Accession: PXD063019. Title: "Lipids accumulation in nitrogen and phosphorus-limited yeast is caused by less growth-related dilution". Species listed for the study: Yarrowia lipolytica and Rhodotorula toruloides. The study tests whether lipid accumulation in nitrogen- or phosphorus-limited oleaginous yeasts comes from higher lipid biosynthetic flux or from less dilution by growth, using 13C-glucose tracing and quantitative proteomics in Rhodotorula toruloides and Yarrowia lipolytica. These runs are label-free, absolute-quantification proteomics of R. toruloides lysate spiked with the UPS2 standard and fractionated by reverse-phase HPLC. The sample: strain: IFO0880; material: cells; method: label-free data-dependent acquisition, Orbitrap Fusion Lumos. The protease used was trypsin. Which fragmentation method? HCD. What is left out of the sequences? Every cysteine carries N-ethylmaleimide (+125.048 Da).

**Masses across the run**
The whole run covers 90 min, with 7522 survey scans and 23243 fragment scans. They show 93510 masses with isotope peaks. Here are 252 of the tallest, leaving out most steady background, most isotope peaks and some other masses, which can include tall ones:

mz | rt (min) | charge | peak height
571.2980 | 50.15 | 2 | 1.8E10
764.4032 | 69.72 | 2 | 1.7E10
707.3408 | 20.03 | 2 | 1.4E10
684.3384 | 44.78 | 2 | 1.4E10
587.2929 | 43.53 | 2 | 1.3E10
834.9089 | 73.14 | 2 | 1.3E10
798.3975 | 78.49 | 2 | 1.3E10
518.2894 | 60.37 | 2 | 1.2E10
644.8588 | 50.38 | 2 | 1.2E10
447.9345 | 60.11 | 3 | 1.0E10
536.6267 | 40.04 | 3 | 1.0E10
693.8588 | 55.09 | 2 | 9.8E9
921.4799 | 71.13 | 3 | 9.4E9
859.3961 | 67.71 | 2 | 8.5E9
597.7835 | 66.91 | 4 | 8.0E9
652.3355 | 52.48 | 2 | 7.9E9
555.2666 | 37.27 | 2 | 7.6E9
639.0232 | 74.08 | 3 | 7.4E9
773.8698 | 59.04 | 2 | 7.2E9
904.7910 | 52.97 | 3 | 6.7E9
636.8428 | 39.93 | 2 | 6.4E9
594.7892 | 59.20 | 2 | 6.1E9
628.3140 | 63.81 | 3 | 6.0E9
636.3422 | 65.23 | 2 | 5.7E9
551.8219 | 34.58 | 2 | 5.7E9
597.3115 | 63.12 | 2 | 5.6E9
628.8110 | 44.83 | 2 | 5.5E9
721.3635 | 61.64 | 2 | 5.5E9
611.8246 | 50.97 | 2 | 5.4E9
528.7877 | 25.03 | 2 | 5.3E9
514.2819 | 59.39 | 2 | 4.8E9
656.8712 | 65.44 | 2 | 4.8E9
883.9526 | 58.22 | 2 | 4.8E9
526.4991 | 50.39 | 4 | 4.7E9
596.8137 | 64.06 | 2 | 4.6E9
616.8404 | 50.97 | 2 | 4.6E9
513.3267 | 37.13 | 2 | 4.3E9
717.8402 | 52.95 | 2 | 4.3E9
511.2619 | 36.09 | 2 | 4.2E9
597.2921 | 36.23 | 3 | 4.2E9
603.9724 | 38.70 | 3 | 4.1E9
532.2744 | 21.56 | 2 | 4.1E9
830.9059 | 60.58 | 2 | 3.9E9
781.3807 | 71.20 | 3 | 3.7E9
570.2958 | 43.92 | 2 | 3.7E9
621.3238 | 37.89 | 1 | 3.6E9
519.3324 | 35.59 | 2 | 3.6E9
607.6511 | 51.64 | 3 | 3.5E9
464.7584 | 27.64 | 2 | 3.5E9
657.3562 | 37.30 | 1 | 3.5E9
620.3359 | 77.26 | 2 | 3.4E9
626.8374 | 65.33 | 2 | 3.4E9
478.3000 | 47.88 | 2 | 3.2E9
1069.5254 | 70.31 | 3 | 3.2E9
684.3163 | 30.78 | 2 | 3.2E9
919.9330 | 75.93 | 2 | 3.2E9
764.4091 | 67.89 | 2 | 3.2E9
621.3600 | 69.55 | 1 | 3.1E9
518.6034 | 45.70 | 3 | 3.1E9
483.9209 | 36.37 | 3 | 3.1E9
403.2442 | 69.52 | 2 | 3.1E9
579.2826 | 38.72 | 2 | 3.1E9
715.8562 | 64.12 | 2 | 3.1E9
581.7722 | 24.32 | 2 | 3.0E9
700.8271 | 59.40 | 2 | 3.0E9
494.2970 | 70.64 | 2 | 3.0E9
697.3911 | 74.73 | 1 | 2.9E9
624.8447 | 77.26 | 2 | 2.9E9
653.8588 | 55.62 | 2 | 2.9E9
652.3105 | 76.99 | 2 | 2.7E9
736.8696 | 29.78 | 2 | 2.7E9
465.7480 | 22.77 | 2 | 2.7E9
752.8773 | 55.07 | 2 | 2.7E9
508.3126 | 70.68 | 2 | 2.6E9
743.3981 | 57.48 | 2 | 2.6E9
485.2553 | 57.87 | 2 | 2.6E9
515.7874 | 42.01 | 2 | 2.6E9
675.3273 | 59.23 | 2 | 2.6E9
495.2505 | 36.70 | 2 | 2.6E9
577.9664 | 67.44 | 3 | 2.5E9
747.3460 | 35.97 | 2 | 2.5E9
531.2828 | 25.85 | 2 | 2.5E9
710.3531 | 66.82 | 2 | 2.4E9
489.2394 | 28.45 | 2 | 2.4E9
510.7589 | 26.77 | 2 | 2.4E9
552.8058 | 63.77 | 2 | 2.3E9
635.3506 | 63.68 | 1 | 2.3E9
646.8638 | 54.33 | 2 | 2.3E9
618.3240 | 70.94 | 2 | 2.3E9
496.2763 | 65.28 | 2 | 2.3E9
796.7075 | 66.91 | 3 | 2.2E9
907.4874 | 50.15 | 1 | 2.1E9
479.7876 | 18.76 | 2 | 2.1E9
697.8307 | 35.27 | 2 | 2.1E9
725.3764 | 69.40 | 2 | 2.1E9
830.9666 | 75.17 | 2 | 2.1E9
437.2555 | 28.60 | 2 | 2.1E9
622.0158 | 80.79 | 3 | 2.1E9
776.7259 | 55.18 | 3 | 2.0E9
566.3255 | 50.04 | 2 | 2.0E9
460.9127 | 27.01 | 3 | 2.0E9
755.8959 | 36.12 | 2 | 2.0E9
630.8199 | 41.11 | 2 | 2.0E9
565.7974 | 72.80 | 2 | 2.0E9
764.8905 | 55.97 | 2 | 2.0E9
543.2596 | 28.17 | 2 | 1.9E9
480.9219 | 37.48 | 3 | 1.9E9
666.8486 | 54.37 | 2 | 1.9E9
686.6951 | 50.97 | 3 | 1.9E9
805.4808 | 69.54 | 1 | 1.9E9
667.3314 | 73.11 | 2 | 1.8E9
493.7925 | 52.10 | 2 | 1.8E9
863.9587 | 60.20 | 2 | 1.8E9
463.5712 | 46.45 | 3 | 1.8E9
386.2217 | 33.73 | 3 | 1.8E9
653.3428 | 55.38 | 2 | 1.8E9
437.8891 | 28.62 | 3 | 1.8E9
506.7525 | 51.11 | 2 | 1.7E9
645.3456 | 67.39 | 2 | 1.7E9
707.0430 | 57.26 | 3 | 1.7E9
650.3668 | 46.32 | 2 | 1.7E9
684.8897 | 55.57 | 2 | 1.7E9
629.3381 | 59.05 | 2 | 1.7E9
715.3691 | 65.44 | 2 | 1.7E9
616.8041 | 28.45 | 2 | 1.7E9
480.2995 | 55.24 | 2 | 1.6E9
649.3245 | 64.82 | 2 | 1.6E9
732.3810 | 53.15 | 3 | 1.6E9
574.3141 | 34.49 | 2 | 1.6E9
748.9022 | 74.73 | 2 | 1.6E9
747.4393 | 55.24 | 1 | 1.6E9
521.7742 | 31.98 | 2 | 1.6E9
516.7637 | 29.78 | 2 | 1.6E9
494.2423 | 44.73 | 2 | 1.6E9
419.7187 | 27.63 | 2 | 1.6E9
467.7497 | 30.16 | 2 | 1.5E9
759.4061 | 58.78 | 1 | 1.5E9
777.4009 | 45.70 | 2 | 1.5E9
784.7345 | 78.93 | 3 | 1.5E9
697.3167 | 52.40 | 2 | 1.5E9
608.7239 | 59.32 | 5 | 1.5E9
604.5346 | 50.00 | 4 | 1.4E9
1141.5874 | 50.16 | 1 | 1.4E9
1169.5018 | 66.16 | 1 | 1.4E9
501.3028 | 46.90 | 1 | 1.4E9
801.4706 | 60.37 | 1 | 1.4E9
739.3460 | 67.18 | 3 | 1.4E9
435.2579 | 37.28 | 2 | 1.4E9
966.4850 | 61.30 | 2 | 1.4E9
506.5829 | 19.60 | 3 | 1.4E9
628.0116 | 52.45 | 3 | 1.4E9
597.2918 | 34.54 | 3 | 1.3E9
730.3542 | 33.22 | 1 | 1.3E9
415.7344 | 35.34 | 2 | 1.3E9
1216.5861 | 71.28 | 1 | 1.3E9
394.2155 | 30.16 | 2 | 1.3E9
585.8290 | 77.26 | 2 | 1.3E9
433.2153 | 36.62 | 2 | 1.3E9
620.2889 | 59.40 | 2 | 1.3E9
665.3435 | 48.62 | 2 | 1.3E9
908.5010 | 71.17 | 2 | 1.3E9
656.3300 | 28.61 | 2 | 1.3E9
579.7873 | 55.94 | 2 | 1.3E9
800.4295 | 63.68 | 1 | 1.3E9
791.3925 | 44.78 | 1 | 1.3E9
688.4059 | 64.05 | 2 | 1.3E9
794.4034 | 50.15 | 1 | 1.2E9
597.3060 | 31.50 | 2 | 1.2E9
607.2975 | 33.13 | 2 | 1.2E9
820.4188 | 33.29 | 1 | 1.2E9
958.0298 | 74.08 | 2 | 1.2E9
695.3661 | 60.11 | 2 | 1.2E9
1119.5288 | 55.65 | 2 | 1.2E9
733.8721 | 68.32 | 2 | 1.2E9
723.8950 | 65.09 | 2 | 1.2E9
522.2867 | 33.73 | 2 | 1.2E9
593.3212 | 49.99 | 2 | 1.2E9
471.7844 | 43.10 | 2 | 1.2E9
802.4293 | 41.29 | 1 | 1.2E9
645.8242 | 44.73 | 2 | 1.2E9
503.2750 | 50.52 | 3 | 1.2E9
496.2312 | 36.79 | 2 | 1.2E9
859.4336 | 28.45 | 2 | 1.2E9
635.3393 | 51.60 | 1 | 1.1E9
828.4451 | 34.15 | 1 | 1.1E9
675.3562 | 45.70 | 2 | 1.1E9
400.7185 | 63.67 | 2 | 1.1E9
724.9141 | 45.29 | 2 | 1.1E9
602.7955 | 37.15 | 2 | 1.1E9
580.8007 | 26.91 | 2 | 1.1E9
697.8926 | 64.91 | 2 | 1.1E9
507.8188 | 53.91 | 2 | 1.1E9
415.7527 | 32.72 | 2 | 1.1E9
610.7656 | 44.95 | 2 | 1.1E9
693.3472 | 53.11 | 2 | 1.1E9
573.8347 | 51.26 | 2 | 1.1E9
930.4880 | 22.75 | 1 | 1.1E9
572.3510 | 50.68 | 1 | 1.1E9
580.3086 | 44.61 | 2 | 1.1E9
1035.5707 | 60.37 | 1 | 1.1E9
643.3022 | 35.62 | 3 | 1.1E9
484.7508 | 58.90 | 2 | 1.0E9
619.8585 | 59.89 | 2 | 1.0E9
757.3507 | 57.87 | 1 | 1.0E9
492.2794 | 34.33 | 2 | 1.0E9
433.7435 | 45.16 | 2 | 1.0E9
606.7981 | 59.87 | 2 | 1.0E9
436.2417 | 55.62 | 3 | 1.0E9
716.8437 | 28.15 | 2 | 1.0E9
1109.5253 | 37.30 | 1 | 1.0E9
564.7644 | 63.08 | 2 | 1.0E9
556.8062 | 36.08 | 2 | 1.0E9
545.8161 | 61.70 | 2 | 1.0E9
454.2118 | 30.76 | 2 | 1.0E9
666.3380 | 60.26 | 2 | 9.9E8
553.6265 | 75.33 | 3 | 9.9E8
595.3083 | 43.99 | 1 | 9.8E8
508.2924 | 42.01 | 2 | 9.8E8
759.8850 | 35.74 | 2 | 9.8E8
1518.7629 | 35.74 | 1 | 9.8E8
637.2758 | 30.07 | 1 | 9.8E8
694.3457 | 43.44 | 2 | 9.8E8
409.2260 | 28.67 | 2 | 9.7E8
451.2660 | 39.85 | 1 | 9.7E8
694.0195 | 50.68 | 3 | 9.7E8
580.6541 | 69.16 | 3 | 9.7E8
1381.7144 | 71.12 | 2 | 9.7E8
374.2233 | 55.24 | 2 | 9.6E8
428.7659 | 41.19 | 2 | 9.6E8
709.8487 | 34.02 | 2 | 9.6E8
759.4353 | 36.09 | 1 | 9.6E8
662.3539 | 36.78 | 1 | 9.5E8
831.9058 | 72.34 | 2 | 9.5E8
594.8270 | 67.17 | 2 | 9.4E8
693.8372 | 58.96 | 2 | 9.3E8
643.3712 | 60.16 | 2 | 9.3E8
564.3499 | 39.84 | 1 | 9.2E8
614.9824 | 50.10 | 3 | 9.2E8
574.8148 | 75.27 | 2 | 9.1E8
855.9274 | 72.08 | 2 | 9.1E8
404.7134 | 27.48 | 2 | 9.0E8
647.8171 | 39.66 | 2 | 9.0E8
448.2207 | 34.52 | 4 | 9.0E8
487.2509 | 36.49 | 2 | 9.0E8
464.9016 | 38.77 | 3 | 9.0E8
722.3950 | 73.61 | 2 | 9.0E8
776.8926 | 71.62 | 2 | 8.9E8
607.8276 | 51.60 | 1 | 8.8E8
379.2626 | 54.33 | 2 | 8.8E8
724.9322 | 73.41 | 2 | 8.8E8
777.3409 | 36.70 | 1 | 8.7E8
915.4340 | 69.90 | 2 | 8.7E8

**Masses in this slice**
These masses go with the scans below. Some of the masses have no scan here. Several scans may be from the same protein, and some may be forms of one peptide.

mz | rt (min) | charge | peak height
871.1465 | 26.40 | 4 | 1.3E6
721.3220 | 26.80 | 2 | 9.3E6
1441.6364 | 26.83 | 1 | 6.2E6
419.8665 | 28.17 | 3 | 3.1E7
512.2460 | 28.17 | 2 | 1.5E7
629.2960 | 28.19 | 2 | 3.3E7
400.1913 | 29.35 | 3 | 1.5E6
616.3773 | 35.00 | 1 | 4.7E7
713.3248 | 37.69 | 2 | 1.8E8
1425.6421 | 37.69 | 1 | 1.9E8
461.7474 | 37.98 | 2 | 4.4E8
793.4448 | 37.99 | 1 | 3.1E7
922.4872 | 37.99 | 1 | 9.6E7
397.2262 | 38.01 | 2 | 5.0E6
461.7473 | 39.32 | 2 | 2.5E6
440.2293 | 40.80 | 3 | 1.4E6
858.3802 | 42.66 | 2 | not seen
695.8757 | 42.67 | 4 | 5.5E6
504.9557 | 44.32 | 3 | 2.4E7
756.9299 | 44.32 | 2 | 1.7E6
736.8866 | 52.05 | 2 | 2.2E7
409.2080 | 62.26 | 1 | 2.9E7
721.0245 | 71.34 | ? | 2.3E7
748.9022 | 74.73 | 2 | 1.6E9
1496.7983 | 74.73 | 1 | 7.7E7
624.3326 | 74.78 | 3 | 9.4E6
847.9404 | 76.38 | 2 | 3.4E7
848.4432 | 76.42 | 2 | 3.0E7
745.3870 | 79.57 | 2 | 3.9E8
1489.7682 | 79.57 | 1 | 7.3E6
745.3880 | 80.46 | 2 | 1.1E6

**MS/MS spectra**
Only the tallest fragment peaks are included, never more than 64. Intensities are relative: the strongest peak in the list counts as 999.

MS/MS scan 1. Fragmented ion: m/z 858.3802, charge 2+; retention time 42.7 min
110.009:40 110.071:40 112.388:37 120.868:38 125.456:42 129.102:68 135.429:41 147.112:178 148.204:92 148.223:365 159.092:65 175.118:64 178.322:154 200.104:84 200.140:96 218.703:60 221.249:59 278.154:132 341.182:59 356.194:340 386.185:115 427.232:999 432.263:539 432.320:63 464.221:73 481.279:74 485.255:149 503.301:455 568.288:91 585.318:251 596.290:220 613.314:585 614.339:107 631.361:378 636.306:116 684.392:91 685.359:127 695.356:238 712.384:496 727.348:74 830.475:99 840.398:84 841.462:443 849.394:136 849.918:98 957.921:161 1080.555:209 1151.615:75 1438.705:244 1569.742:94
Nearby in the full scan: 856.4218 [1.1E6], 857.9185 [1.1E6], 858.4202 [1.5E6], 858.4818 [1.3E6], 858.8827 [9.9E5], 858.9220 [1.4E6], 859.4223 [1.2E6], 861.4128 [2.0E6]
Suggested sequence: unassigned

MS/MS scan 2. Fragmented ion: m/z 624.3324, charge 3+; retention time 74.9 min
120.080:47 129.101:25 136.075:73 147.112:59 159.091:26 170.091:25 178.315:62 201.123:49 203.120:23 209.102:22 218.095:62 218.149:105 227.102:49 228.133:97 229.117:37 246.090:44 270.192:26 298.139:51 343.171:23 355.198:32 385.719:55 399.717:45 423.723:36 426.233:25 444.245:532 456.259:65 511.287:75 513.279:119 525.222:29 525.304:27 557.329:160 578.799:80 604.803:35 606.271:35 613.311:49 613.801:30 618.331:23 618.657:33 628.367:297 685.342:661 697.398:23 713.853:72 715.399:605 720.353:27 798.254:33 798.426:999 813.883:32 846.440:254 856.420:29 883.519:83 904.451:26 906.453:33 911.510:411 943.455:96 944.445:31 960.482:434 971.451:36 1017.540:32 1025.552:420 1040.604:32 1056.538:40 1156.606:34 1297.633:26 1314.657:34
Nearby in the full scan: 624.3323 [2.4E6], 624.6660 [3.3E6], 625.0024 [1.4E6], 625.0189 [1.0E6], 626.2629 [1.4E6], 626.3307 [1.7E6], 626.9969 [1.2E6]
Suggested sequence: RLWGGDIINMSALPEAK
Certainty: 99%
Protein: S-methyl-5'-thioadenosine phosphorylase (RHTO0S_23e02234g, A0A061BQ41)
Assigned peaks:
m/z 129.101: y1-H2O
m/z 147.112: y1
m/z 159.091: imm W
m/z 201.123: y2-NH3
m/z 218.095: internal-NM-CO
m/z 218.149: y2
m/z 227.102: internal-PE
m/z 228.133: internal-IN
m/z 229.117: internal-DI
m/z 246.090: internal-NM
m/z 270.192: b2
m/z 298.139: internal-PEA
m/z 343.171: b6^2+
m/z 399.717: b7^2+
m/z 423.723: y8^2+
m/z 426.233: y4-H2O
m/z 444.245: y4
m/z 456.259: b8^2+
m/z 513.279: b9^2+
m/z 557.329: y5
m/z 578.799: b10^2+
m/z 613.311: b11-H2O^2+
m/z 613.801: b11-NH3^2+
m/z 618.331: precursor-H2O^3+
m/z 618.657: precursor-NH3^3+
m/z 628.367: y6
m/z 685.342: b6
m/z 715.399: y7
m/z 798.426: b7
m/z 846.440: y8
m/z 883.519: a8
m/z 911.510: b8
m/z 943.455: y9-NH3
m/z 960.482: y9
m/z 1025.552: b9
m/z 1056.538: y10-NH3
m/z 1297.633: b12-NH3
m/z 1314.657: b12

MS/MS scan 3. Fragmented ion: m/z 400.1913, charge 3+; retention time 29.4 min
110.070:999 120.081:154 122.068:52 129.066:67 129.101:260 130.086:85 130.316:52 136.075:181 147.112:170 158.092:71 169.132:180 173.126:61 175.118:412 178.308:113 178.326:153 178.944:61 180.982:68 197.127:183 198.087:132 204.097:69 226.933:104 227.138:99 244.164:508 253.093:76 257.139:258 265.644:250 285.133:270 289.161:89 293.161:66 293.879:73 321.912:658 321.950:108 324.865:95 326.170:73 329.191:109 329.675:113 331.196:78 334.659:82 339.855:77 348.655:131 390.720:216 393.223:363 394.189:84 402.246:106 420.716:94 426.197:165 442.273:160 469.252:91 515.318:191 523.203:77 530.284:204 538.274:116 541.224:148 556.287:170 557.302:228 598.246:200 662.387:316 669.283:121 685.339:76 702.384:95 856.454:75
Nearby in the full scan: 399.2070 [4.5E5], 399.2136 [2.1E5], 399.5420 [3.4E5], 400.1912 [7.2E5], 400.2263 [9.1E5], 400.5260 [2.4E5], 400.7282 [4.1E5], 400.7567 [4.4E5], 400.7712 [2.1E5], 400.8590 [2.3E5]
Suggested sequence: not identified

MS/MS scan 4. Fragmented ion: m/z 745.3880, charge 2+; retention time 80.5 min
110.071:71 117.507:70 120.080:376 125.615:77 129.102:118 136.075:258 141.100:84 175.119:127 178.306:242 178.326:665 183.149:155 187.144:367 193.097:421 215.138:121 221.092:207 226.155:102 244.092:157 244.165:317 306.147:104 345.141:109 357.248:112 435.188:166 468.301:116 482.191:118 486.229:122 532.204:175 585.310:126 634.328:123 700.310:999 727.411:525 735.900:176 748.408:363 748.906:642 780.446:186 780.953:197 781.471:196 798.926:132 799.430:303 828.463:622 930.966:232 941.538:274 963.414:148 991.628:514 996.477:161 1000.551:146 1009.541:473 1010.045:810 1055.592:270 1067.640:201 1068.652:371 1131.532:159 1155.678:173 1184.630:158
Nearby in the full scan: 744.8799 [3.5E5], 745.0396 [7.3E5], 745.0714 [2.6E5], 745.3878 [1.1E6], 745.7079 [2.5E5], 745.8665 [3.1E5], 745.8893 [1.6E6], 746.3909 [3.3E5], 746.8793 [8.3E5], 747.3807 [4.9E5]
Suggested sequence: TGFENLTPSWLPK
Certainty: 99%
Protein: BY PROTMAP: gi|472580857|gb|EMS18624.1| Xaa-Pro dipeptidase [Rhodosporidium toruloides NP11] gi|647403497|emb|CDR49611.1| RHTO0S28e01640g1_1 [Rhodosporidium toruloides] (FGENESH: predicted gene_5.200, A0A0K3CAP4)
Assigned peaks:
m/z 120.080: imm F
m/z 129.102: y1-H2O
m/z 226.155: y2-H2O
m/z 244.165: y2
m/z 306.147: b3
m/z 357.248: y3
m/z 435.188: b4
m/z 532.204: b5-NH3
m/z 727.411: y6
m/z 828.463: y7
m/z 941.538: y8
m/z 1055.592: y9
m/z 1184.630: y10

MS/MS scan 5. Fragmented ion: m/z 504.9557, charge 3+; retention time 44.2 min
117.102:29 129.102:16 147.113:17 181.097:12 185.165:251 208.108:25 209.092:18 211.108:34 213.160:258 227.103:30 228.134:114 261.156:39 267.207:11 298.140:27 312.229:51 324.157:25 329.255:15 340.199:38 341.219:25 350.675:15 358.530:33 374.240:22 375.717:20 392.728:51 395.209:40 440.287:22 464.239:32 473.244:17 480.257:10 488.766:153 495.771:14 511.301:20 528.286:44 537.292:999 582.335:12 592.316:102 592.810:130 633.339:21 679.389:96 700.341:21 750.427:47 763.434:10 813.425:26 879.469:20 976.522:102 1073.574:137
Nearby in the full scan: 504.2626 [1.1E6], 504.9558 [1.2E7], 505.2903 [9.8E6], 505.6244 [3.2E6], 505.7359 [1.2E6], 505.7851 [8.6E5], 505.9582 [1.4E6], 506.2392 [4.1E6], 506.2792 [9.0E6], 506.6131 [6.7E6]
Suggested sequence: VLVQPPEAPAHLNK
Certainty: 99%
Protein: GMP synthase [glutamine-hydrolyzing] (AAT19DRAFT_15756, A0A2T0A4T3)
Assigned peaks:
m/z 129.102: y1-H2O
m/z 147.113: y1
m/z 185.165: a2
m/z 209.092: internal-PE-H2O
m/z 213.160: b2
m/z 227.103: internal-PE
m/z 228.134: internal-VQ
m/z 261.156: y2
m/z 298.140: internal-PEA
m/z 312.229: b3
m/z 324.157: internal-PPE
m/z 340.199: y6^2+
m/z 341.219: internal-LVQ
m/z 374.240: y3
m/z 375.717: y7^2+
m/z 440.287: b4
m/z 480.257: y9-NH3^2+
m/z 488.766: y9^2+
m/z 511.301: y4
m/z 528.286: y10-H2O^2+
m/z 537.292: y10^2+
m/z 582.335: y5
m/z 592.316: y11-H2O^2+
m/z 592.810: y11-NH3^2+
m/z 679.389: y6
m/z 750.427: y7
m/z 763.434: b7
m/z 879.469: y8
m/z 976.522: y9
m/z 1073.574: y10

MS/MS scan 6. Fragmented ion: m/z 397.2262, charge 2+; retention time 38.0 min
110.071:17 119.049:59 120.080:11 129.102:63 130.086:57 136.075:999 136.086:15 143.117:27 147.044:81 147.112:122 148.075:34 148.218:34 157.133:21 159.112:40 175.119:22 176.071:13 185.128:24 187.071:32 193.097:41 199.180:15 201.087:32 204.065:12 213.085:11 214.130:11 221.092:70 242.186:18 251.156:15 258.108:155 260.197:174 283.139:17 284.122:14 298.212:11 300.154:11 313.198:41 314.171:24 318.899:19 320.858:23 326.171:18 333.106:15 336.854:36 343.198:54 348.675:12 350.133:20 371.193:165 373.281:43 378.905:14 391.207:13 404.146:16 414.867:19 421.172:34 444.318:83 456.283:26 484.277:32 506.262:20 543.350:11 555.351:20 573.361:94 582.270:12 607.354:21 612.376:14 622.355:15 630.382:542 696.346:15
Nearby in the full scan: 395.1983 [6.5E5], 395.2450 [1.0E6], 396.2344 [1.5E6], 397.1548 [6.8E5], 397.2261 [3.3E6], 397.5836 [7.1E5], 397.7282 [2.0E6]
Suggested sequence: YGEAIIK
Certainty: 99%
Protein: GMP synthase [glutamine-hydrolyzing] (AAT19DRAFT_15756, A0A2T0A4T3)
Assigned peaks:
m/z 129.102: y1-H2O
m/z 130.086: y1-NH3
m/z 136.075: imm Y
m/z 147.112: y1
m/z 157.133: internal-AI-CO
m/z 185.128: internal-AI
m/z 187.071: internal-GE
m/z 193.097: a2
m/z 201.087: internal-EA
m/z 221.092: b2
m/z 242.186: y2-H2O
m/z 258.108: internal-GEA
m/z 260.197: y2
m/z 298.212: internal-AII
m/z 314.171: internal-EAI
m/z 350.133: b3
m/z 371.193: internal-GEAI
m/z 373.281: y3
m/z 421.172: b4
m/z 444.318: y4
m/z 555.351: y5-H2O
m/z 573.361: y5
m/z 612.376: y6-H2O
m/z 630.382: y6

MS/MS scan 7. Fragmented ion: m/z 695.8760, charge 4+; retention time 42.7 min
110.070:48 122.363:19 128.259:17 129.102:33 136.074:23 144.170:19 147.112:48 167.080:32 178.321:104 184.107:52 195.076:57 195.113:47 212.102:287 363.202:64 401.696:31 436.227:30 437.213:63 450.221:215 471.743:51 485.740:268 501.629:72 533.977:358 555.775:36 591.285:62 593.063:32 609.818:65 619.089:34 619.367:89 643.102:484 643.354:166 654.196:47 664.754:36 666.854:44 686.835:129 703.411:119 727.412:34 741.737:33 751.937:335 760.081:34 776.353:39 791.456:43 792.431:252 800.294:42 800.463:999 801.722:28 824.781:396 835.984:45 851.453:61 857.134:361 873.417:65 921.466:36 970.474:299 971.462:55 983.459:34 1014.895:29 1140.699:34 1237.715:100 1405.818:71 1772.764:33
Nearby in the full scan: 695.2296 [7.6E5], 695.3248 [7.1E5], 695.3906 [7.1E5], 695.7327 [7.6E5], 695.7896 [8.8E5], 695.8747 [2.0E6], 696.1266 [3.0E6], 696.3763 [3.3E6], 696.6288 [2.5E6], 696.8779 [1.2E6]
Suggested sequence: unassigned

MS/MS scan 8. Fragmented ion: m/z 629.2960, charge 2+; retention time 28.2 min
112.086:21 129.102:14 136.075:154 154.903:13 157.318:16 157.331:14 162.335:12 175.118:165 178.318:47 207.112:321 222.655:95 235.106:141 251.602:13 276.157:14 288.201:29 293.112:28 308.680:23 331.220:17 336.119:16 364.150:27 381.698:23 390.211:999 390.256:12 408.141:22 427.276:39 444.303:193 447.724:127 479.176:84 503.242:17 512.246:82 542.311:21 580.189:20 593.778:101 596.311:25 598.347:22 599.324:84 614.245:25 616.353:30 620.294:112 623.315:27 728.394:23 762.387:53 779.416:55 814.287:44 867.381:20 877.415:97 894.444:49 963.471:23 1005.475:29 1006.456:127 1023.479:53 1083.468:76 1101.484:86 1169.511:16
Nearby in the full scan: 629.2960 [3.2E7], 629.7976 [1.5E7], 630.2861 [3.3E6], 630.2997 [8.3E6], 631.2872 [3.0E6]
Suggested sequence: AYEDYGDIRR
Certainty: 99%
Protein: BY PROTMAP: gi|472580781|gb|EMS18554.1| chitin synthase activator [Rhodosporidium toruloides NP11] gi|647399817|emb|CDR44785.1| RHTO0S10e00474g1_1 [Rhodosporidium toruloides] (FGENESH: predicted gene_2.152, A0A0K3C8Z2)
Assigned peaks:
m/z 112.086: imm R-NH3
m/z 136.075: imm Y
m/z 175.118: y1
m/z 207.112: a2
m/z 235.106: b2
m/z 293.112: internal-YE
m/z 308.680: y5^2+
m/z 331.220: y2
m/z 336.119: internal-DYG
m/z 364.150: b3
m/z 381.698: y6-NH3^2+
m/z 390.211: y6^2+
m/z 408.141: internal-YED
m/z 427.276: y3-NH3
m/z 444.303: y3
m/z 447.724: y7^2+
m/z 479.176: b4
m/z 503.242: y8-H2O^2+
m/z 512.246: y8^2+
m/z 593.778: y9^2+
m/z 598.347: y5-H2O
m/z 599.324: y5-NH3
m/z 616.353: y5
m/z 620.294: precursor-H2O^2+
m/z 762.387: y6-NH3
m/z 779.416: y6
m/z 814.287: b7
m/z 877.415: y7-NH3
m/z 894.444: y7
m/z 1005.475: y8-H2O
m/z 1006.456: y8-NH3
m/z 1023.479: y8
m/z 1083.468: b9
m/z 1169.511: y9-NH3

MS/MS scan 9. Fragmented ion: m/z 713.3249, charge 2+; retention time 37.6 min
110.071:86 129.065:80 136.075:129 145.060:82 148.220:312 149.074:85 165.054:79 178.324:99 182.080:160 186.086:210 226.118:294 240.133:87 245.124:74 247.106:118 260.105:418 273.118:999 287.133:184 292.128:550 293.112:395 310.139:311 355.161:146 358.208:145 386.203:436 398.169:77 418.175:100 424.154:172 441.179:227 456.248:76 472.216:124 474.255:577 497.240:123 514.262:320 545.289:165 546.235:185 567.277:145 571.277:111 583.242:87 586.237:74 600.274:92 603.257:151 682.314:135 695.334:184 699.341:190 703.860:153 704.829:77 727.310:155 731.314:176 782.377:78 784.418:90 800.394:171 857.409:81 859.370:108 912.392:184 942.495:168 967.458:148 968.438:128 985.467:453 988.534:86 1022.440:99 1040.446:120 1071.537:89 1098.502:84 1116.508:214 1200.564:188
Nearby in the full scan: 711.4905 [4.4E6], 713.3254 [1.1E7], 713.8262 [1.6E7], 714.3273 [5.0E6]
Suggested sequence: SGQIQGQTGQMQY
Certainty: 99%
Protein: S-methyl-5'-thioadenosine phosphorylase (RHTO0S_23e02234g, A0A061BQ41)
Assigned peaks:
m/z 136.075: imm Y
m/z 145.060: b2
m/z 182.080: y1
m/z 186.086: internal-GQ
m/z 245.124: a3
m/z 260.105: internal-QM
m/z 273.118: b3
m/z 287.133: internal-GQT
m/z 292.128: y2-H2O
m/z 293.112: y2-NH3
m/z 310.139: y2
m/z 358.208: a4
m/z 386.203: b4
m/z 418.175: internal-TGQM
m/z 424.154: y3-NH3
m/z 441.179: y3
m/z 497.240: b5-NH3
m/z 514.262: b5
m/z 571.277: b6
m/z 682.314: b7-NH3
m/z 699.341: b7
m/z 727.310: y6
m/z 782.377: b8-H2O
m/z 800.394: b8
m/z 857.409: b9
m/z 912.392: y8
m/z 967.458: b10-H2O
m/z 968.438: b10-NH3
m/z 985.467: b10
m/z 1022.440: y9-H2O
m/z 1040.446: y9
m/z 1098.502: b11-H2O
m/z 1116.508: b11

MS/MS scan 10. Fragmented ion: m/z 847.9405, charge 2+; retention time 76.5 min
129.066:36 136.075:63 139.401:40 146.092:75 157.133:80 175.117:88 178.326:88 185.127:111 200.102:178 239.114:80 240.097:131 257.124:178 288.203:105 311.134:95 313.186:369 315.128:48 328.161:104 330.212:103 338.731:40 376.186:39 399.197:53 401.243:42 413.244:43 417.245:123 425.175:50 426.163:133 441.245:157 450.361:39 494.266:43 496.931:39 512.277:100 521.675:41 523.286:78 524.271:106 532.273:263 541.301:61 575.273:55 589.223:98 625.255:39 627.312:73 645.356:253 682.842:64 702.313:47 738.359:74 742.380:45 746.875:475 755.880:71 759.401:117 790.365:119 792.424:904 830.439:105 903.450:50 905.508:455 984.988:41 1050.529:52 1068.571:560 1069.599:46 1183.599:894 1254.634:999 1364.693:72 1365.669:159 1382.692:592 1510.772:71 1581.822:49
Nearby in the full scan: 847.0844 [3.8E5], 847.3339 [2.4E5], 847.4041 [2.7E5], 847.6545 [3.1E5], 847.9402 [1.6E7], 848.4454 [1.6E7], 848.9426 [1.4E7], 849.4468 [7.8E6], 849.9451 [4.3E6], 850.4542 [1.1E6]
Suggested sequence: IAQQADYIFIDEIR
Certainty: 99%
Protein: GMP synthase [glutamine-hydrolyzing] (AAT19DRAFT_15756, A0A2T0A4T3)
Assigned peaks:
m/z 136.075: imm Y
m/z 157.133: a2
m/z 175.117: y1
m/z 185.127: b2
m/z 200.102: internal-AQ
m/z 257.124: internal-QQ
m/z 288.203: y2
m/z 313.186: b3
m/z 315.128: internal-QAD
m/z 328.161: internal-AQQ
m/z 376.186: internal-FID
m/z 399.197: internal-AQQA
m/z 417.245: y3
m/z 441.245: b4
m/z 512.277: b5
m/z 532.273: y4
m/z 627.312: b6
m/z 645.356: y5
m/z 682.842: y11-H2O^2+
m/z 746.875: y12-H2O^2+
m/z 755.880: y12^2+
m/z 790.365: b7
m/z 792.424: y6
m/z 903.450: b8
m/z 905.508: y7
m/z 1050.529: b9
m/z 1068.571: y8
m/z 1183.599: y9
m/z 1254.634: y10
m/z 1364.693: y11-H2O
m/z 1365.669: y11-NH3
m/z 1382.692: y11

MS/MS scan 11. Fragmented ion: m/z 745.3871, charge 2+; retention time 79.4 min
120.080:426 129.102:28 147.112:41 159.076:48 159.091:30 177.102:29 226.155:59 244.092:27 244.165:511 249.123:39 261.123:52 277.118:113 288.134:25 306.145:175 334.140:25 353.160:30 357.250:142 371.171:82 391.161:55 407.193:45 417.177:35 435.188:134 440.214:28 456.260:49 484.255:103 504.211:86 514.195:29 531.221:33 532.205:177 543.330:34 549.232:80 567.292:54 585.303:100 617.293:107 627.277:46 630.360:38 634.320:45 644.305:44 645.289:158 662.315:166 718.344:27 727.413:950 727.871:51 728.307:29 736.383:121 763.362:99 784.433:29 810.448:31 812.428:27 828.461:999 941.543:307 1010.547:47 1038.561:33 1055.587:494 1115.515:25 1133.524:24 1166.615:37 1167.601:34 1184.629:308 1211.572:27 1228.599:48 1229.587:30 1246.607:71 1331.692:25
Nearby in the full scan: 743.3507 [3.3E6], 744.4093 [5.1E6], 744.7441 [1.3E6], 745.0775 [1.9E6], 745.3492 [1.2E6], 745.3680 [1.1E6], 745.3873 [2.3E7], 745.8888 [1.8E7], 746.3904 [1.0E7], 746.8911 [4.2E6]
The same precursor as scan 4. Shared peaks include that scan's b4, y2, y3, y6, y7, y8, y9 and y10.
Suggested sequence: TGFENLTPSWLPK
Certainty: 99%
Protein: BY PROTMAP: gi|472580857|gb|EMS18624.1| Xaa-Pro dipeptidase [Rhodosporidium toruloides NP11] gi|647403497|emb|CDR49611.1| RHTO0S28e01640g1_1 [Rhodosporidium toruloides] (FGENESH: predicted gene_5.200, A0A0K3CAP4)
Assigned peaks:
m/z 120.080: imm F
m/z 129.102: y1-H2O
m/z 147.112: y1
m/z 159.076: b2
m/z 159.091: imm W
m/z 226.155: y2-H2O
m/z 244.092: internal-EN
m/z 244.165: y2
m/z 249.123: internal-FE-CO
m/z 277.118: internal-FE
m/z 288.134: b3-H2O
m/z 306.145: b3
m/z 334.140: internal-GFE
m/z 353.160: internal-PSW-H2O
m/z 357.250: y3
m/z 371.171: internal-PSW
m/z 391.161: internal-FEN
m/z 407.193: a4
m/z 417.177: b4-H2O
m/z 435.188: b4
m/z 484.255: internal-PSWL
m/z 531.221: b5-H2O
m/z 532.205: b5-NH3
m/z 543.330: y4
m/z 549.232: b5
m/z 630.360: y5
m/z 634.320: a6
m/z 644.305: b6-H2O
m/z 645.289: b6-NH3
m/z 662.315: b6
m/z 727.413: y6
m/z 736.383: precursor-H2O^2+
m/z 763.362: b7
m/z 810.448: y7-H2O
m/z 828.461: y7
m/z 941.543: y8
m/z 1038.561: y9-NH3
m/z 1055.587: y9
m/z 1115.515: b10-H2O
m/z 1133.524: b10
m/z 1166.615: y10-H2O
m/z 1167.601: y10-NH3
m/z 1184.629: y10
m/z 1228.599: b11-H2O
m/z 1229.587: b11-NH3
m/z 1246.607: b11
m/z 1331.692: y11

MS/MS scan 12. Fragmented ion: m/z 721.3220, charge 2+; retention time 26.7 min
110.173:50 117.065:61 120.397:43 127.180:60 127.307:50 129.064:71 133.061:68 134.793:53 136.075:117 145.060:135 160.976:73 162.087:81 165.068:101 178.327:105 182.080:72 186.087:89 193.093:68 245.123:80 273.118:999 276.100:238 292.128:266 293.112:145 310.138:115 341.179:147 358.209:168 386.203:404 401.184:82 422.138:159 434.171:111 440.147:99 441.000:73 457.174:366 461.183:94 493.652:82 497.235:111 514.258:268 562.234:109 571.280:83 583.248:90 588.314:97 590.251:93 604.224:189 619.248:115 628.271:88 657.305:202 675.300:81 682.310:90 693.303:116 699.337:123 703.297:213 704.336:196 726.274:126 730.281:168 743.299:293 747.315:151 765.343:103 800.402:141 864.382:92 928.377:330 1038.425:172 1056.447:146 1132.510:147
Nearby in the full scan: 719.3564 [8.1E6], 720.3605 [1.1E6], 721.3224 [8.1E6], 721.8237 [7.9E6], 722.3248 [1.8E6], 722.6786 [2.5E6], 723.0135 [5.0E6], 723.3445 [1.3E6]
Compared with scan 9, this peptide measures about 15.99 Da heavier. Shared peaks include that scan's b2, b3, b4, b5, b6, b7, y1 and y2. Shifted by that mass: that scan's b11 to 1132.510, y3 to 457.174, y6 to 743.299, y8 to 928.377, y9 to 1056.447.
Suggested sequence: SGQIQGQTGQM[Oxidation]QY
Certainty: 99%
Protein: S-methyl-5'-thioadenosine phosphorylase (RHTO0S_23e02234g, A0A061BQ41)
Assigned peaks:
m/z 117.065: a2
m/z 136.075: imm Y
m/z 145.060: b2
m/z 182.080: y1
m/z 186.087: internal-GQ
m/z 245.123: a3
m/z 273.118: b3
m/z 276.100: internal-QM[Oxidation]
m/z 292.128: y2-H2O
m/z 293.112: y2-NH3
m/z 310.138: y2
m/z 358.209: a4
m/z 386.203: b4
m/z 434.171: internal-TGQM[Oxidation]
m/z 440.147: y3-NH3
m/z 457.174: y3
m/z 497.235: b5-NH3
m/z 514.258: b5
m/z 571.280: b6
m/z 682.310: b7-NH3
m/z 699.337: b7
m/z 726.274: y6-NH3
m/z 743.299: y6
m/z 864.382: y8-CH4SO
m/z 928.377: y8
m/z 1038.425: y9-H2O
m/z 1056.447: y9
m/z 1132.510: b11

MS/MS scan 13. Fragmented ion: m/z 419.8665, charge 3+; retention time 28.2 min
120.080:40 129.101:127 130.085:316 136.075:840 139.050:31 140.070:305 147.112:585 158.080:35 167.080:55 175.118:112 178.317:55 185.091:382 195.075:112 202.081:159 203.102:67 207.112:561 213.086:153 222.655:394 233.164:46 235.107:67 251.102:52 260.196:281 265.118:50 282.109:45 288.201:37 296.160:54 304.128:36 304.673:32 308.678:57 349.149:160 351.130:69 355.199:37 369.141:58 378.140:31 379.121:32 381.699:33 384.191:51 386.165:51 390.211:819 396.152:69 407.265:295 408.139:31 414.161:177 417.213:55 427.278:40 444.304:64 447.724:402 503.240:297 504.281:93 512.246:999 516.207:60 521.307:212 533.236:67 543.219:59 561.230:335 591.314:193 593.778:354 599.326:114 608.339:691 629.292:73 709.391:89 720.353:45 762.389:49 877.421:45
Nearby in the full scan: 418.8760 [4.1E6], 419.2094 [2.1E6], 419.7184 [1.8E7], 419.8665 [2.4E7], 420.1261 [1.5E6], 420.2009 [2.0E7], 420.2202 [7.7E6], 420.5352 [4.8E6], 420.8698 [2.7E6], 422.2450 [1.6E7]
The same neutral mass as scan 8, in a different charge state and at about the same time. Recurring here: that scan's b2, y1, y3, y5^2+, y6^2+, y7^2+, y8^2+ and y9^2+.
Suggested sequence: AYEDYGDIRR
Certainty: 99%
Protein: BY PROTMAP: gi|472580781|gb|EMS18554.1| chitin synthase activator [Rhodosporidium toruloides NP11] gi|647399817|emb|CDR44785.1| RHTO0S10e00474g1_1 [Rhodosporidium toruloides] (FGENESH: predicted gene_2.152, A0A0K3C8Z2)
Assigned peaks:
m/z 136.075: imm Y
m/z 175.118: y1
m/z 207.112: a2
m/z 222.655: y3^2+
m/z 235.107: b2
m/z 308.678: y5^2+
m/z 381.699: y6-NH3^2+
m/z 390.211: y6^2+
m/z 408.139: internal-YED
m/z 427.278: y3-NH3
m/z 444.304: y3
m/z 447.724: y7^2+
m/z 503.240: y8-H2O^2+
m/z 512.246: y8^2+
m/z 533.236: b9-H2O^2+
m/z 593.778: y9^2+
m/z 599.326: y5-NH3
m/z 629.292: precursor^2+
m/z 762.389: y6-NH3
m/z 877.421: y7-NH3

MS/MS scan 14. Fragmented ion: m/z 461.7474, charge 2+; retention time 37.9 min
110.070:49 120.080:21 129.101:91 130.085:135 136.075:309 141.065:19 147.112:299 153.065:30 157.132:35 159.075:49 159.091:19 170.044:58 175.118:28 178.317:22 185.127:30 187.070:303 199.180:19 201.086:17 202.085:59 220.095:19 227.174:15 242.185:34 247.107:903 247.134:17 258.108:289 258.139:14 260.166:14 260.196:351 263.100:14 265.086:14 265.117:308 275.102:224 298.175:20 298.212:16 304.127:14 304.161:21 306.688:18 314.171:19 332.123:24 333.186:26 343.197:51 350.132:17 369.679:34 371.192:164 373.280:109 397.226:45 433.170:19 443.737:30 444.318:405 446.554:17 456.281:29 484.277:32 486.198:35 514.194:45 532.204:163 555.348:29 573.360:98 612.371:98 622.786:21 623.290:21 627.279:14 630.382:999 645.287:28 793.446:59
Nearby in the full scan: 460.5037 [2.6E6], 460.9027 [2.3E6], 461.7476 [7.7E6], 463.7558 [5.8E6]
Compared with scan 6, the neutral mass is about 129.04 Da heavier. The two peak together, so the shorter may have broken off the longer in the ion source. Shared peaks include scan 6's y1, y2, y3, y4, y5 and y6. Shifted by that mass: that scan's b2 to 350.132 (b3 here).
Suggested sequence: EYGEAIIK
Certainty: 99%
Protein: GMP synthase [glutamine-hydrolyzing] (AAT19DRAFT_15756, A0A2T0A4T3)
Assigned peaks:
m/z 129.101: y1-H2O
m/z 130.085: y1-NH3
m/z 136.075: imm Y
m/z 147.112: y1
m/z 157.132: internal-AI-CO
m/z 159.075: internal-GE-CO
m/z 185.127: internal-AI
m/z 187.070: internal-GE
m/z 199.180: internal-II-CO
m/z 201.086: internal-EA
m/z 227.174: internal-II
m/z 242.185: y2-H2O
m/z 258.108: internal-GEA
m/z 260.196: y2
m/z 265.117: a2
m/z 275.102: b2-H2O
m/z 298.212: internal-AII
m/z 306.688: y6-H2O^2+
m/z 314.171: internal-EAI
m/z 332.123: b3-H2O
m/z 350.132: b3
m/z 371.192: internal-GEAI
m/z 373.280: y3
m/z 397.226: y7^2+
m/z 444.318: y4
m/z 532.204: b5-H2O
m/z 555.348: y5-H2O
m/z 573.360: y5
m/z 612.371: y6-H2O
m/z 630.382: y6
m/z 645.287: b6-H2O
m/z 793.446: y7

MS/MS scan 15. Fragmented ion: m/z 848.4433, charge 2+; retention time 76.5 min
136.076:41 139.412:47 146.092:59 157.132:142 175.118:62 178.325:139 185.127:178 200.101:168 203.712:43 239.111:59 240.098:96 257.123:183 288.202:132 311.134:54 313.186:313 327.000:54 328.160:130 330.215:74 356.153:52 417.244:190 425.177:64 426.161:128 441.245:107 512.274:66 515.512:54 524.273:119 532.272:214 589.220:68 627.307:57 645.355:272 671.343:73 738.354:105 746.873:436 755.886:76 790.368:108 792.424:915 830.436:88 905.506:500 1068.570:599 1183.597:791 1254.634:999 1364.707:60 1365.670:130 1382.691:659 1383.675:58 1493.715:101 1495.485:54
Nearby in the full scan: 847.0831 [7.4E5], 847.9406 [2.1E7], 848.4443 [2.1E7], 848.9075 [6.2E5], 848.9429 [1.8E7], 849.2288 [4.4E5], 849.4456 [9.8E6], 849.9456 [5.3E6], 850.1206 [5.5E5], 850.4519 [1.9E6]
Suggested sequence: IAQQADYIFIDEIR at M+1
Certainty: 99%
Protein: GMP synthase [glutamine-hydrolyzing] (AAT19DRAFT_15756, A0A2T0A4T3)
Assigned peaks:
m/z 136.076: imm Y
m/z 157.132: a2
m/z 175.118: y1
m/z 185.127: b2
m/z 200.101: internal-AQ
m/z 257.123: internal-QQ
m/z 288.202: y2
m/z 313.186: b3
m/z 328.160: internal-AQQ
m/z 417.244: y3
m/z 441.245: b4
m/z 532.272: y4
m/z 627.307: b6
m/z 645.355: y5
m/z 746.873: y12-H2O^2+
m/z 790.368: b7
m/z 792.424: y6
m/z 905.506: y7
m/z 1068.570: y8
m/z 1183.597: y9
m/z 1254.634: y10
m/z 1365.670: y11-NH3
m/z 1382.691: y11
m/z 1493.715: y12-NH3

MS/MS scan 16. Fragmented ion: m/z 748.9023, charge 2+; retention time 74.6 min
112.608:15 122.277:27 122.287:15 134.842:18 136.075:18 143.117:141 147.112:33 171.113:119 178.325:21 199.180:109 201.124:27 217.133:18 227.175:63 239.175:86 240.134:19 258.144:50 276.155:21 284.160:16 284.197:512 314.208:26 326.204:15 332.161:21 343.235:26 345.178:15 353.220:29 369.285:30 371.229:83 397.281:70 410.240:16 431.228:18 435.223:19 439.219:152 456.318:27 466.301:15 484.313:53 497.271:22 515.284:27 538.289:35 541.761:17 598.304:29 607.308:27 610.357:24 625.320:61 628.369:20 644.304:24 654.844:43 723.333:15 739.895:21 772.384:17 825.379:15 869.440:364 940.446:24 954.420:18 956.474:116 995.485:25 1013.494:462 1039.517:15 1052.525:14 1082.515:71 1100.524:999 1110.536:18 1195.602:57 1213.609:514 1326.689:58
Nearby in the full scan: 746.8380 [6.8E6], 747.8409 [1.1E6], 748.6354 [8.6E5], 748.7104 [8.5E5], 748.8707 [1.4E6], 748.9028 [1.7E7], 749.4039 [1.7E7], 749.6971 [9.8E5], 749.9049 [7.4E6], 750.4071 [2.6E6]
Suggested sequence: GIILSGSPFSVYEK
Certainty: 99%
Protein: GMP synthase [glutamine-hydrolyzing] (AAT19DRAFT_15756, A0A2T0A4T3)
Assigned peaks:
m/z 136.075: imm Y
m/z 143.117: a2
m/z 147.112: y1
m/z 171.113: b2
m/z 199.180: internal-II-CO
m/z 201.124: internal-LS
m/z 227.175: internal-II
m/z 258.144: y2-H2O
m/z 276.155: y2
m/z 284.197: b3
m/z 314.208: internal-ILS
m/z 332.161: internal-SPF
m/z 345.178: internal-LSGS
m/z 369.285: a4
m/z 371.229: internal-ILSG
m/z 397.281: b4
m/z 431.228: internal-PFSV
m/z 435.223: y7^2+
m/z 439.219: y3
m/z 456.318: a5
m/z 466.301: b5-H2O
m/z 484.313: b5
m/z 538.289: y4
m/z 541.761: y10-H2O^2+
m/z 598.304: y11-H2O^2+
m/z 607.308: y11^2+
m/z 610.357: b7-H2O
m/z 625.320: y5
m/z 628.369: b7
m/z 654.844: y12-H2O^2+
m/z 723.333: internal-PFSVYE
m/z 739.895: precursor-H2O^2+
m/z 772.384: y6
m/z 869.440: y7
m/z 956.474: y8
m/z 995.485: y9-H2O
m/z 1013.494: y9
m/z 1082.515: y10-H2O
m/z 1100.524: y10
m/z 1195.602: y11-H2O
m/z 1213.609: y11
m/z 1326.689: y12

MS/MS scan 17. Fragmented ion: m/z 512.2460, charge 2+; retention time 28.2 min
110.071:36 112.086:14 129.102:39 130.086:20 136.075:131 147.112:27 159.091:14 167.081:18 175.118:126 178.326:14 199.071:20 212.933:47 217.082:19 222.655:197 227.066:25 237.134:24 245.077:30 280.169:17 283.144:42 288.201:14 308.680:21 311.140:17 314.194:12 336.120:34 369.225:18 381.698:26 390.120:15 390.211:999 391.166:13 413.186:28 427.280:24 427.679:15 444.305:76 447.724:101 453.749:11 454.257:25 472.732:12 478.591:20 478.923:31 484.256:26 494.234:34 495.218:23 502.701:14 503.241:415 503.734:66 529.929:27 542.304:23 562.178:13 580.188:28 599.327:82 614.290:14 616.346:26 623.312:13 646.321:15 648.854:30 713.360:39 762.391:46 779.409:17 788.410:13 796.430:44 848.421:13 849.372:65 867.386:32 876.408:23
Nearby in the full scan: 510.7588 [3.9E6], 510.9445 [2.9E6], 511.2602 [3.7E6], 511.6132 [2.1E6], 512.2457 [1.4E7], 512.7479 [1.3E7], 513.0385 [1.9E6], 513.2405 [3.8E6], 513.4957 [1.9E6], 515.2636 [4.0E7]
Relative to scan 8, the neutral mass is about 234.10 Da lighter. The two peak together, so the shorter may have broken off the longer in the ion source. Shared peaks include that scan's y1, y3, y5, y5^2+, y6, y6^2+ and y7^2+. Moved by the same mass: scan 8's b4 to 245.077 (b2 here), b7 to 580.188 (b5 here), b9 to 849.372 (b7 here).
Suggested sequence: EDYGDIRR
Certainty: 99%
Protein: BY PROTMAP: gi|472580781|gb|EMS18554.1| chitin synthase activator [Rhodosporidium toruloides NP11] gi|647399817|emb|CDR44785.1| RHTO0S10e00474g1_1 [Rhodosporidium toruloides] (FGENESH: predicted gene_2.152, A0A0K3C8Z2)
Assigned peaks:
m/z 112.086: imm R-NH3
m/z 136.075: imm Y
m/z 175.118: y1
m/z 217.082: a2
m/z 227.066: b2-H2O
m/z 245.077: b2
m/z 280.169: y4^2+
m/z 308.680: y5^2+
m/z 314.194: y2-NH3
m/z 336.120: internal-DYG
m/z 381.698: y6-NH3^2+
m/z 390.211: y6^2+
m/z 427.280: y3-NH3
m/z 444.305: y3
m/z 447.724: y7^2+
m/z 503.241: precursor-H2O^2+
m/z 503.734: precursor-NH3^2+
m/z 542.304: y4-NH3
m/z 562.178: b5-H2O
m/z 580.188: b5
m/z 599.327: y5-NH3
m/z 616.346: y5
m/z 762.391: y6-NH3
m/z 779.409: y6
m/z 849.372: b7

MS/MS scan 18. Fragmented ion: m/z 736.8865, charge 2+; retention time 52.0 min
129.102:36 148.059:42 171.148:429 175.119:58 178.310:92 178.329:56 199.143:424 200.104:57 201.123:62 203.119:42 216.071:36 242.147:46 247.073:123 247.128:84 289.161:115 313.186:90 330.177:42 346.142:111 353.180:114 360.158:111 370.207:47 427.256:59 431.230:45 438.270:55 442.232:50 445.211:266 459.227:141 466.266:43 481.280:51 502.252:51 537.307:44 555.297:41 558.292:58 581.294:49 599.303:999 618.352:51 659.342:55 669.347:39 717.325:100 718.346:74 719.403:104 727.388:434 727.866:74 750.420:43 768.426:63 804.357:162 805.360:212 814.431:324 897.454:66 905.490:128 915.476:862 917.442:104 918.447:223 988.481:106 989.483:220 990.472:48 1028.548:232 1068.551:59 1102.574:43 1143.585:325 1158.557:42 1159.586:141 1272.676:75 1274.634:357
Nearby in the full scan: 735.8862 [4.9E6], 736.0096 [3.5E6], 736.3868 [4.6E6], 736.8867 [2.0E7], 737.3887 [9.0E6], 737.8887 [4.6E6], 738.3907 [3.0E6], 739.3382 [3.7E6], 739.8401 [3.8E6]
Suggested sequence: VVMDITSKPPGTVE
Certainty: 99%
Protein: GMP synthase [glutamine-hydrolyzing] (AAT19DRAFT_15756, A0A2T0A4T3)
Assigned peaks:
m/z 148.059: y1
m/z 171.148: a2
m/z 199.143: b2
m/z 201.123: internal-TV
m/z 247.073: internal-MD
m/z 247.128: y2
m/z 313.186: internal-SKP
m/z 346.142: internal-VMD
m/z 353.180: internal-PPGT
m/z 360.158: internal-MDI
m/z 445.211: b4
m/z 459.227: internal-VMDI
m/z 502.252: y5
m/z 558.292: b5
m/z 581.294: y6-H2O
m/z 599.303: y6
m/z 659.342: b6
m/z 727.388: y7
m/z 814.431: y8
m/z 897.454: y9-H2O
m/z 915.476: y9
m/z 1028.548: y10
m/z 1143.585: y11
m/z 1274.634: y12

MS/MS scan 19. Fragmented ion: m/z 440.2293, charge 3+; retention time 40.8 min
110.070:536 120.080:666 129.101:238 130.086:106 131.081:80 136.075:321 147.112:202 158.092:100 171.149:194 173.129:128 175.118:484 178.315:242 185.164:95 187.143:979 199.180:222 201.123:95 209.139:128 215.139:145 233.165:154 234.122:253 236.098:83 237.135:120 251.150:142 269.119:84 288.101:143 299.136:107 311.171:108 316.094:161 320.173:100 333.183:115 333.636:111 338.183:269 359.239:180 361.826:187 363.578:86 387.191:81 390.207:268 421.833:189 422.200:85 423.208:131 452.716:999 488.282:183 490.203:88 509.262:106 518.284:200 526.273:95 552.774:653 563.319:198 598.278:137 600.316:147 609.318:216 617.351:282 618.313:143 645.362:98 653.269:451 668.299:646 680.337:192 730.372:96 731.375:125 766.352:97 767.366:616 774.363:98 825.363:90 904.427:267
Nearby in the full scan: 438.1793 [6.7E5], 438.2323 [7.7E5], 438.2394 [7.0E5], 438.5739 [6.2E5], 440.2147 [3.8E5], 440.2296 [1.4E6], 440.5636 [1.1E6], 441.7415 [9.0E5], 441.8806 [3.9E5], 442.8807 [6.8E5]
Suggested sequence: TLSIHVYDSQR
Certainty: 99%
Protein: Cation-transporting P-type ATPase N-terminal domain-containing protein (FGENESH: predicted gene_3.262, A0A0K3CBM8)
Assigned peaks:
m/z 110.070: imm H
m/z 136.075: imm Y
m/z 158.092: y1-NH3
m/z 173.129: internal-LS-CO
m/z 175.118: y1
m/z 187.143: a2
m/z 201.123: internal-LS
m/z 209.139: internal-HV-CO
m/z 215.139: b2
m/z 237.135: internal-HV
m/z 251.150: internal-IH
m/z 320.173: internal-SIH-H2O
m/z 338.183: internal-SIH
m/z 390.207: y3
m/z 452.716: y7^2+
m/z 509.262: y8^2+
m/z 552.774: y9^2+
m/z 600.316: y10-H2O^2+
m/z 609.318: y10^2+
m/z 668.299: y5
m/z 767.366: y6
m/z 904.427: y7

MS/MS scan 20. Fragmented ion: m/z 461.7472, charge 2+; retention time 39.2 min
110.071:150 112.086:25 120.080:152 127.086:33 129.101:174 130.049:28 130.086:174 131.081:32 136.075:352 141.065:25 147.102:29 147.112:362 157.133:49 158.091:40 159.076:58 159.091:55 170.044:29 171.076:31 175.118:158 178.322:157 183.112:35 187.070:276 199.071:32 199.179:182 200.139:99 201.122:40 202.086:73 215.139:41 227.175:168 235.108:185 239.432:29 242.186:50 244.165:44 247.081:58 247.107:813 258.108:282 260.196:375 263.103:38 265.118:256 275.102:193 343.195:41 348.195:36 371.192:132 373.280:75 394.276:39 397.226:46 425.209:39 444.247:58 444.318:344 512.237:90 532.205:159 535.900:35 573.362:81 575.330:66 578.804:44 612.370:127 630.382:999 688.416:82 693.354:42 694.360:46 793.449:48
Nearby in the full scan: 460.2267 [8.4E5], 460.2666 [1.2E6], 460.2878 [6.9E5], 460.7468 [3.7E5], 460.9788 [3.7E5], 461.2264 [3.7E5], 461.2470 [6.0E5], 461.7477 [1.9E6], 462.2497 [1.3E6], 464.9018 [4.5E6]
Same precursor as scan 14. The peaks in common include scan 14's y1, y2, y3, y4, y5, y6, y7 and y7^2+.
Suggested sequence: EYGEAIIK
Certainty: 99%
Protein: GMP synthase [glutamine-hydrolyzing] (AAT19DRAFT_15756, A0A2T0A4T3)
Assigned peaks:
m/z 129.101: y1-H2O
m/z 130.086: y1-NH3
m/z 136.075: imm Y
m/z 147.112: y1
m/z 159.076: internal-GE-CO
m/z 187.070: internal-GE
m/z 199.179: internal-II-CO
m/z 227.175: internal-II
m/z 242.186: y2-H2O
m/z 258.108: internal-GEA
m/z 260.196: y2
m/z 265.118: a2
m/z 275.102: b2-H2O
m/z 371.192: internal-GEAI
m/z 373.280: y3
m/z 397.226: y7^2+
m/z 444.318: y4
m/z 532.205: b5-H2O
m/z 573.362: y5
m/z 612.370: y6-H2O
m/z 630.382: y6
m/z 793.449: y7

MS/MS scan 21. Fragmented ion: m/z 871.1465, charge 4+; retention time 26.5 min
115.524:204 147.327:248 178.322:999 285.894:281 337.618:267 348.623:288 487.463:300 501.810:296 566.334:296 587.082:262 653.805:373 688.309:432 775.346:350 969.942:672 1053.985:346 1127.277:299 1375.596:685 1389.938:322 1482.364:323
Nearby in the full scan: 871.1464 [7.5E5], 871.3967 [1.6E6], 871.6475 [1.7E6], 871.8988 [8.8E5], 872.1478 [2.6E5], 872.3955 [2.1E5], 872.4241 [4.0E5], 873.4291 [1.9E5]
Suggested sequence: M[Oxidation]PSPAHPHPSPATPSSSQQPAPASTTEGDAADGQR
Certainty: 60%
Protein: C2H2-type domain-containing protein (AAT19DRAFT_10102, A0A2S9ZZS3), if the peptide is right
Assigned peaks:
m/z 653.805: b13-H2O^2+
m/z 688.309: y14^2+
m/z 969.942: b19^2+
m/z 1053.985: b21^2+
m/z 1375.596: y14

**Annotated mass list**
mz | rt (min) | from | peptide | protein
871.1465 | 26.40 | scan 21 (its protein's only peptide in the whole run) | M[Oxidation]PSPAHPHPSPATPSSSQQPAPASTTEGDAADGQR (uncertain) | C2H2-type domain-containing protein (A0A2S9ZZS3), if the peptide is right (rests on one peptide)
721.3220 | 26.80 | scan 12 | SGQIQGQTGQM[Oxidation]QY | S-methyl-5'-thioadenosine phosphorylase (A0A061BQ41)
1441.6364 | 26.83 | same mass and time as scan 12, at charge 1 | SGQIQGQTGQM[Oxidation]QY | S-methyl-5'-thioadenosine phosphorylase (A0A061BQ41)
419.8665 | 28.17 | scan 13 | AYEDYGDIRR | BY PROTMAP: gi|472580781|gb|EMS18554.1| chitin synthase activator [Rhodosporidium toruloides NP11] gi|647399817|emb|CDR44785.1| RHTO0S10e00474g1_1 [Rhodosporidium toruloides] (A0A0K3C8Z2)
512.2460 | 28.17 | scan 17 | EDYGDIRR | BY PROTMAP: gi|472580781|gb|EMS18554.1| chitin synthase activator [Rhodosporidium toruloides NP11] gi|647399817|emb|CDR44785.1| RHTO0S10e00474g1_1 [Rhodosporidium toruloides] (A0A0K3C8Z2)
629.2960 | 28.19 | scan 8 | AYEDYGDIRR | BY PROTMAP: gi|472580781|gb|EMS18554.1| chitin synthase activator [Rhodosporidium toruloides NP11] gi|647399817|emb|CDR44785.1| RHTO0S10e00474g1_1 [Rhodosporidium toruloides] (A0A0K3C8Z2)
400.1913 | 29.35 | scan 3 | unknown | -
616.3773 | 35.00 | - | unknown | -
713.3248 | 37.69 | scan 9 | SGQIQGQTGQMQY | S-methyl-5'-thioadenosine phosphorylase (A0A061BQ41)
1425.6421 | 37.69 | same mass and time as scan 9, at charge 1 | SGQIQGQTGQMQY | S-methyl-5'-thioadenosine phosphorylase (A0A061BQ41)
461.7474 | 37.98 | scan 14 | EYGEAIIK | GMP synthase [glutamine-hydrolyzing] (A0A2T0A4T3)
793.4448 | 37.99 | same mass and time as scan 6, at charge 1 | YGEAIIK | GMP synthase [glutamine-hydrolyzing] (A0A2T0A4T3)
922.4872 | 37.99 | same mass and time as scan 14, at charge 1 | EYGEAIIK | GMP synthase [glutamine-hydrolyzing] (A0A2T0A4T3)
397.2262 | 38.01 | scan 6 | YGEAIIK | GMP synthase [glutamine-hydrolyzing] (A0A2T0A4T3)
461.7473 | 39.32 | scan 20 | EYGEAIIK | GMP synthase [glutamine-hydrolyzing] (A0A2T0A4T3)
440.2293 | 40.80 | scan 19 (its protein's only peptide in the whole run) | TLSIHVYDSQR | Cation-transporting P-type ATPase N-terminal domain-containing protein (A0A0K3CBM8) (rests on one peptide)
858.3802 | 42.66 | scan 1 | unknown | -
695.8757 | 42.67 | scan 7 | unknown | -
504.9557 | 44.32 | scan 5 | VLVQPPEAPAHLNK | GMP synthase [glutamine-hydrolyzing] (A0A2T0A4T3)
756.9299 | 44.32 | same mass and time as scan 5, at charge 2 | VLVQPPEAPAHLNK | GMP synthase [glutamine-hydrolyzing] (A0A2T0A4T3)
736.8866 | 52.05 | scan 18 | VVMDITSKPPGTVE | GMP synthase [glutamine-hydrolyzing] (A0A2T0A4T3)
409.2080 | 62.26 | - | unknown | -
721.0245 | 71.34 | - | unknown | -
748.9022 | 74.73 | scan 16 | GIILSGSPFSVYEK | GMP synthase [glutamine-hydrolyzing] (A0A2T0A4T3)
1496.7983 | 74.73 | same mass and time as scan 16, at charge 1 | GIILSGSPFSVYEK | GMP synthase [glutamine-hydrolyzing] (A0A2T0A4T3)
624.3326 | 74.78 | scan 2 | RLWGGDIINMSALPEAK | S-methyl-5'-thioadenosine phosphorylase (A0A061BQ41)
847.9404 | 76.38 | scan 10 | IAQQADYIFIDEIR | GMP synthase [glutamine-hydrolyzing] (A0A2T0A4T3)
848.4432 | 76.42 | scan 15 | IAQQADYIFIDEIR at M+1 | GMP synthase [glutamine-hydrolyzing] (A0A2T0A4T3)
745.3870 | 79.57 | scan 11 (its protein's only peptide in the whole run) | TGFENLTPSWLPK | BY PROTMAP: gi|472580857|gb|EMS18624.1| Xaa-Pro dipeptidase [Rhodosporidium toruloides NP11] gi|647403497|emb|CDR49611.1| RHTO0S28e01640g1_1 [Rhodosporidium toruloides] (A0A0K3CAP4) (rests on one peptide)
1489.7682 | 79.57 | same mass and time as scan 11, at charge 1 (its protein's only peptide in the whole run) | TGFENLTPSWLPK | BY PROTMAP: gi|472580857|gb|EMS18624.1| Xaa-Pro dipeptidase [Rhodosporidium toruloides NP11] gi|647403497|emb|CDR49611.1| RHTO0S28e01640g1_1 [Rhodosporidium toruloides] (A0A0K3CAP4) (rests on one peptide)
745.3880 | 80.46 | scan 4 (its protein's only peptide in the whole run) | TGFENLTPSWLPK | BY PROTMAP: gi|472580857|gb|EMS18624.1| Xaa-Pro dipeptidase [Rhodosporidium toruloides NP11] gi|647403497|emb|CDR49611.1| RHTO0S28e01640g1_1 [Rhodosporidium toruloides] (A0A0K3CAP4) (rests on one peptide)

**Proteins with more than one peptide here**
- Scans 2, 9 and 12: 2 peptides of S-methyl-5'-thioadenosine phosphorylase (RHTO0S_23e02234g, A0A061BQ41). These scans cover residues 204-220 and 281-293 of its 354 residues.
- Scans 5, 6, 10, 14, 15, 16, 18 and 20: 6 peptides of GMP synthase [glutamine-hydrolyzing] (AAT19DRAFT_15756, A0A2T0A4T3). These scans cover residues 70-83, 130-151, 457-470 and 544-557 of its 559 residues.
- Scans 8, 13 and 17: 2 peptides of BY PROTMAP: gi|472580781|gb|EMS18554.1| chitin synthase activator [Rhodosporidium toruloides NP11] gi|647399817|emb|CDR44785.1| RHTO0S10e00474g1_1 [Rhodosporidium toruloides] (FGENESH: predicted gene_2.152, A0A0K3C8Z2). These scans cover residues 371-380 of its 814 residues.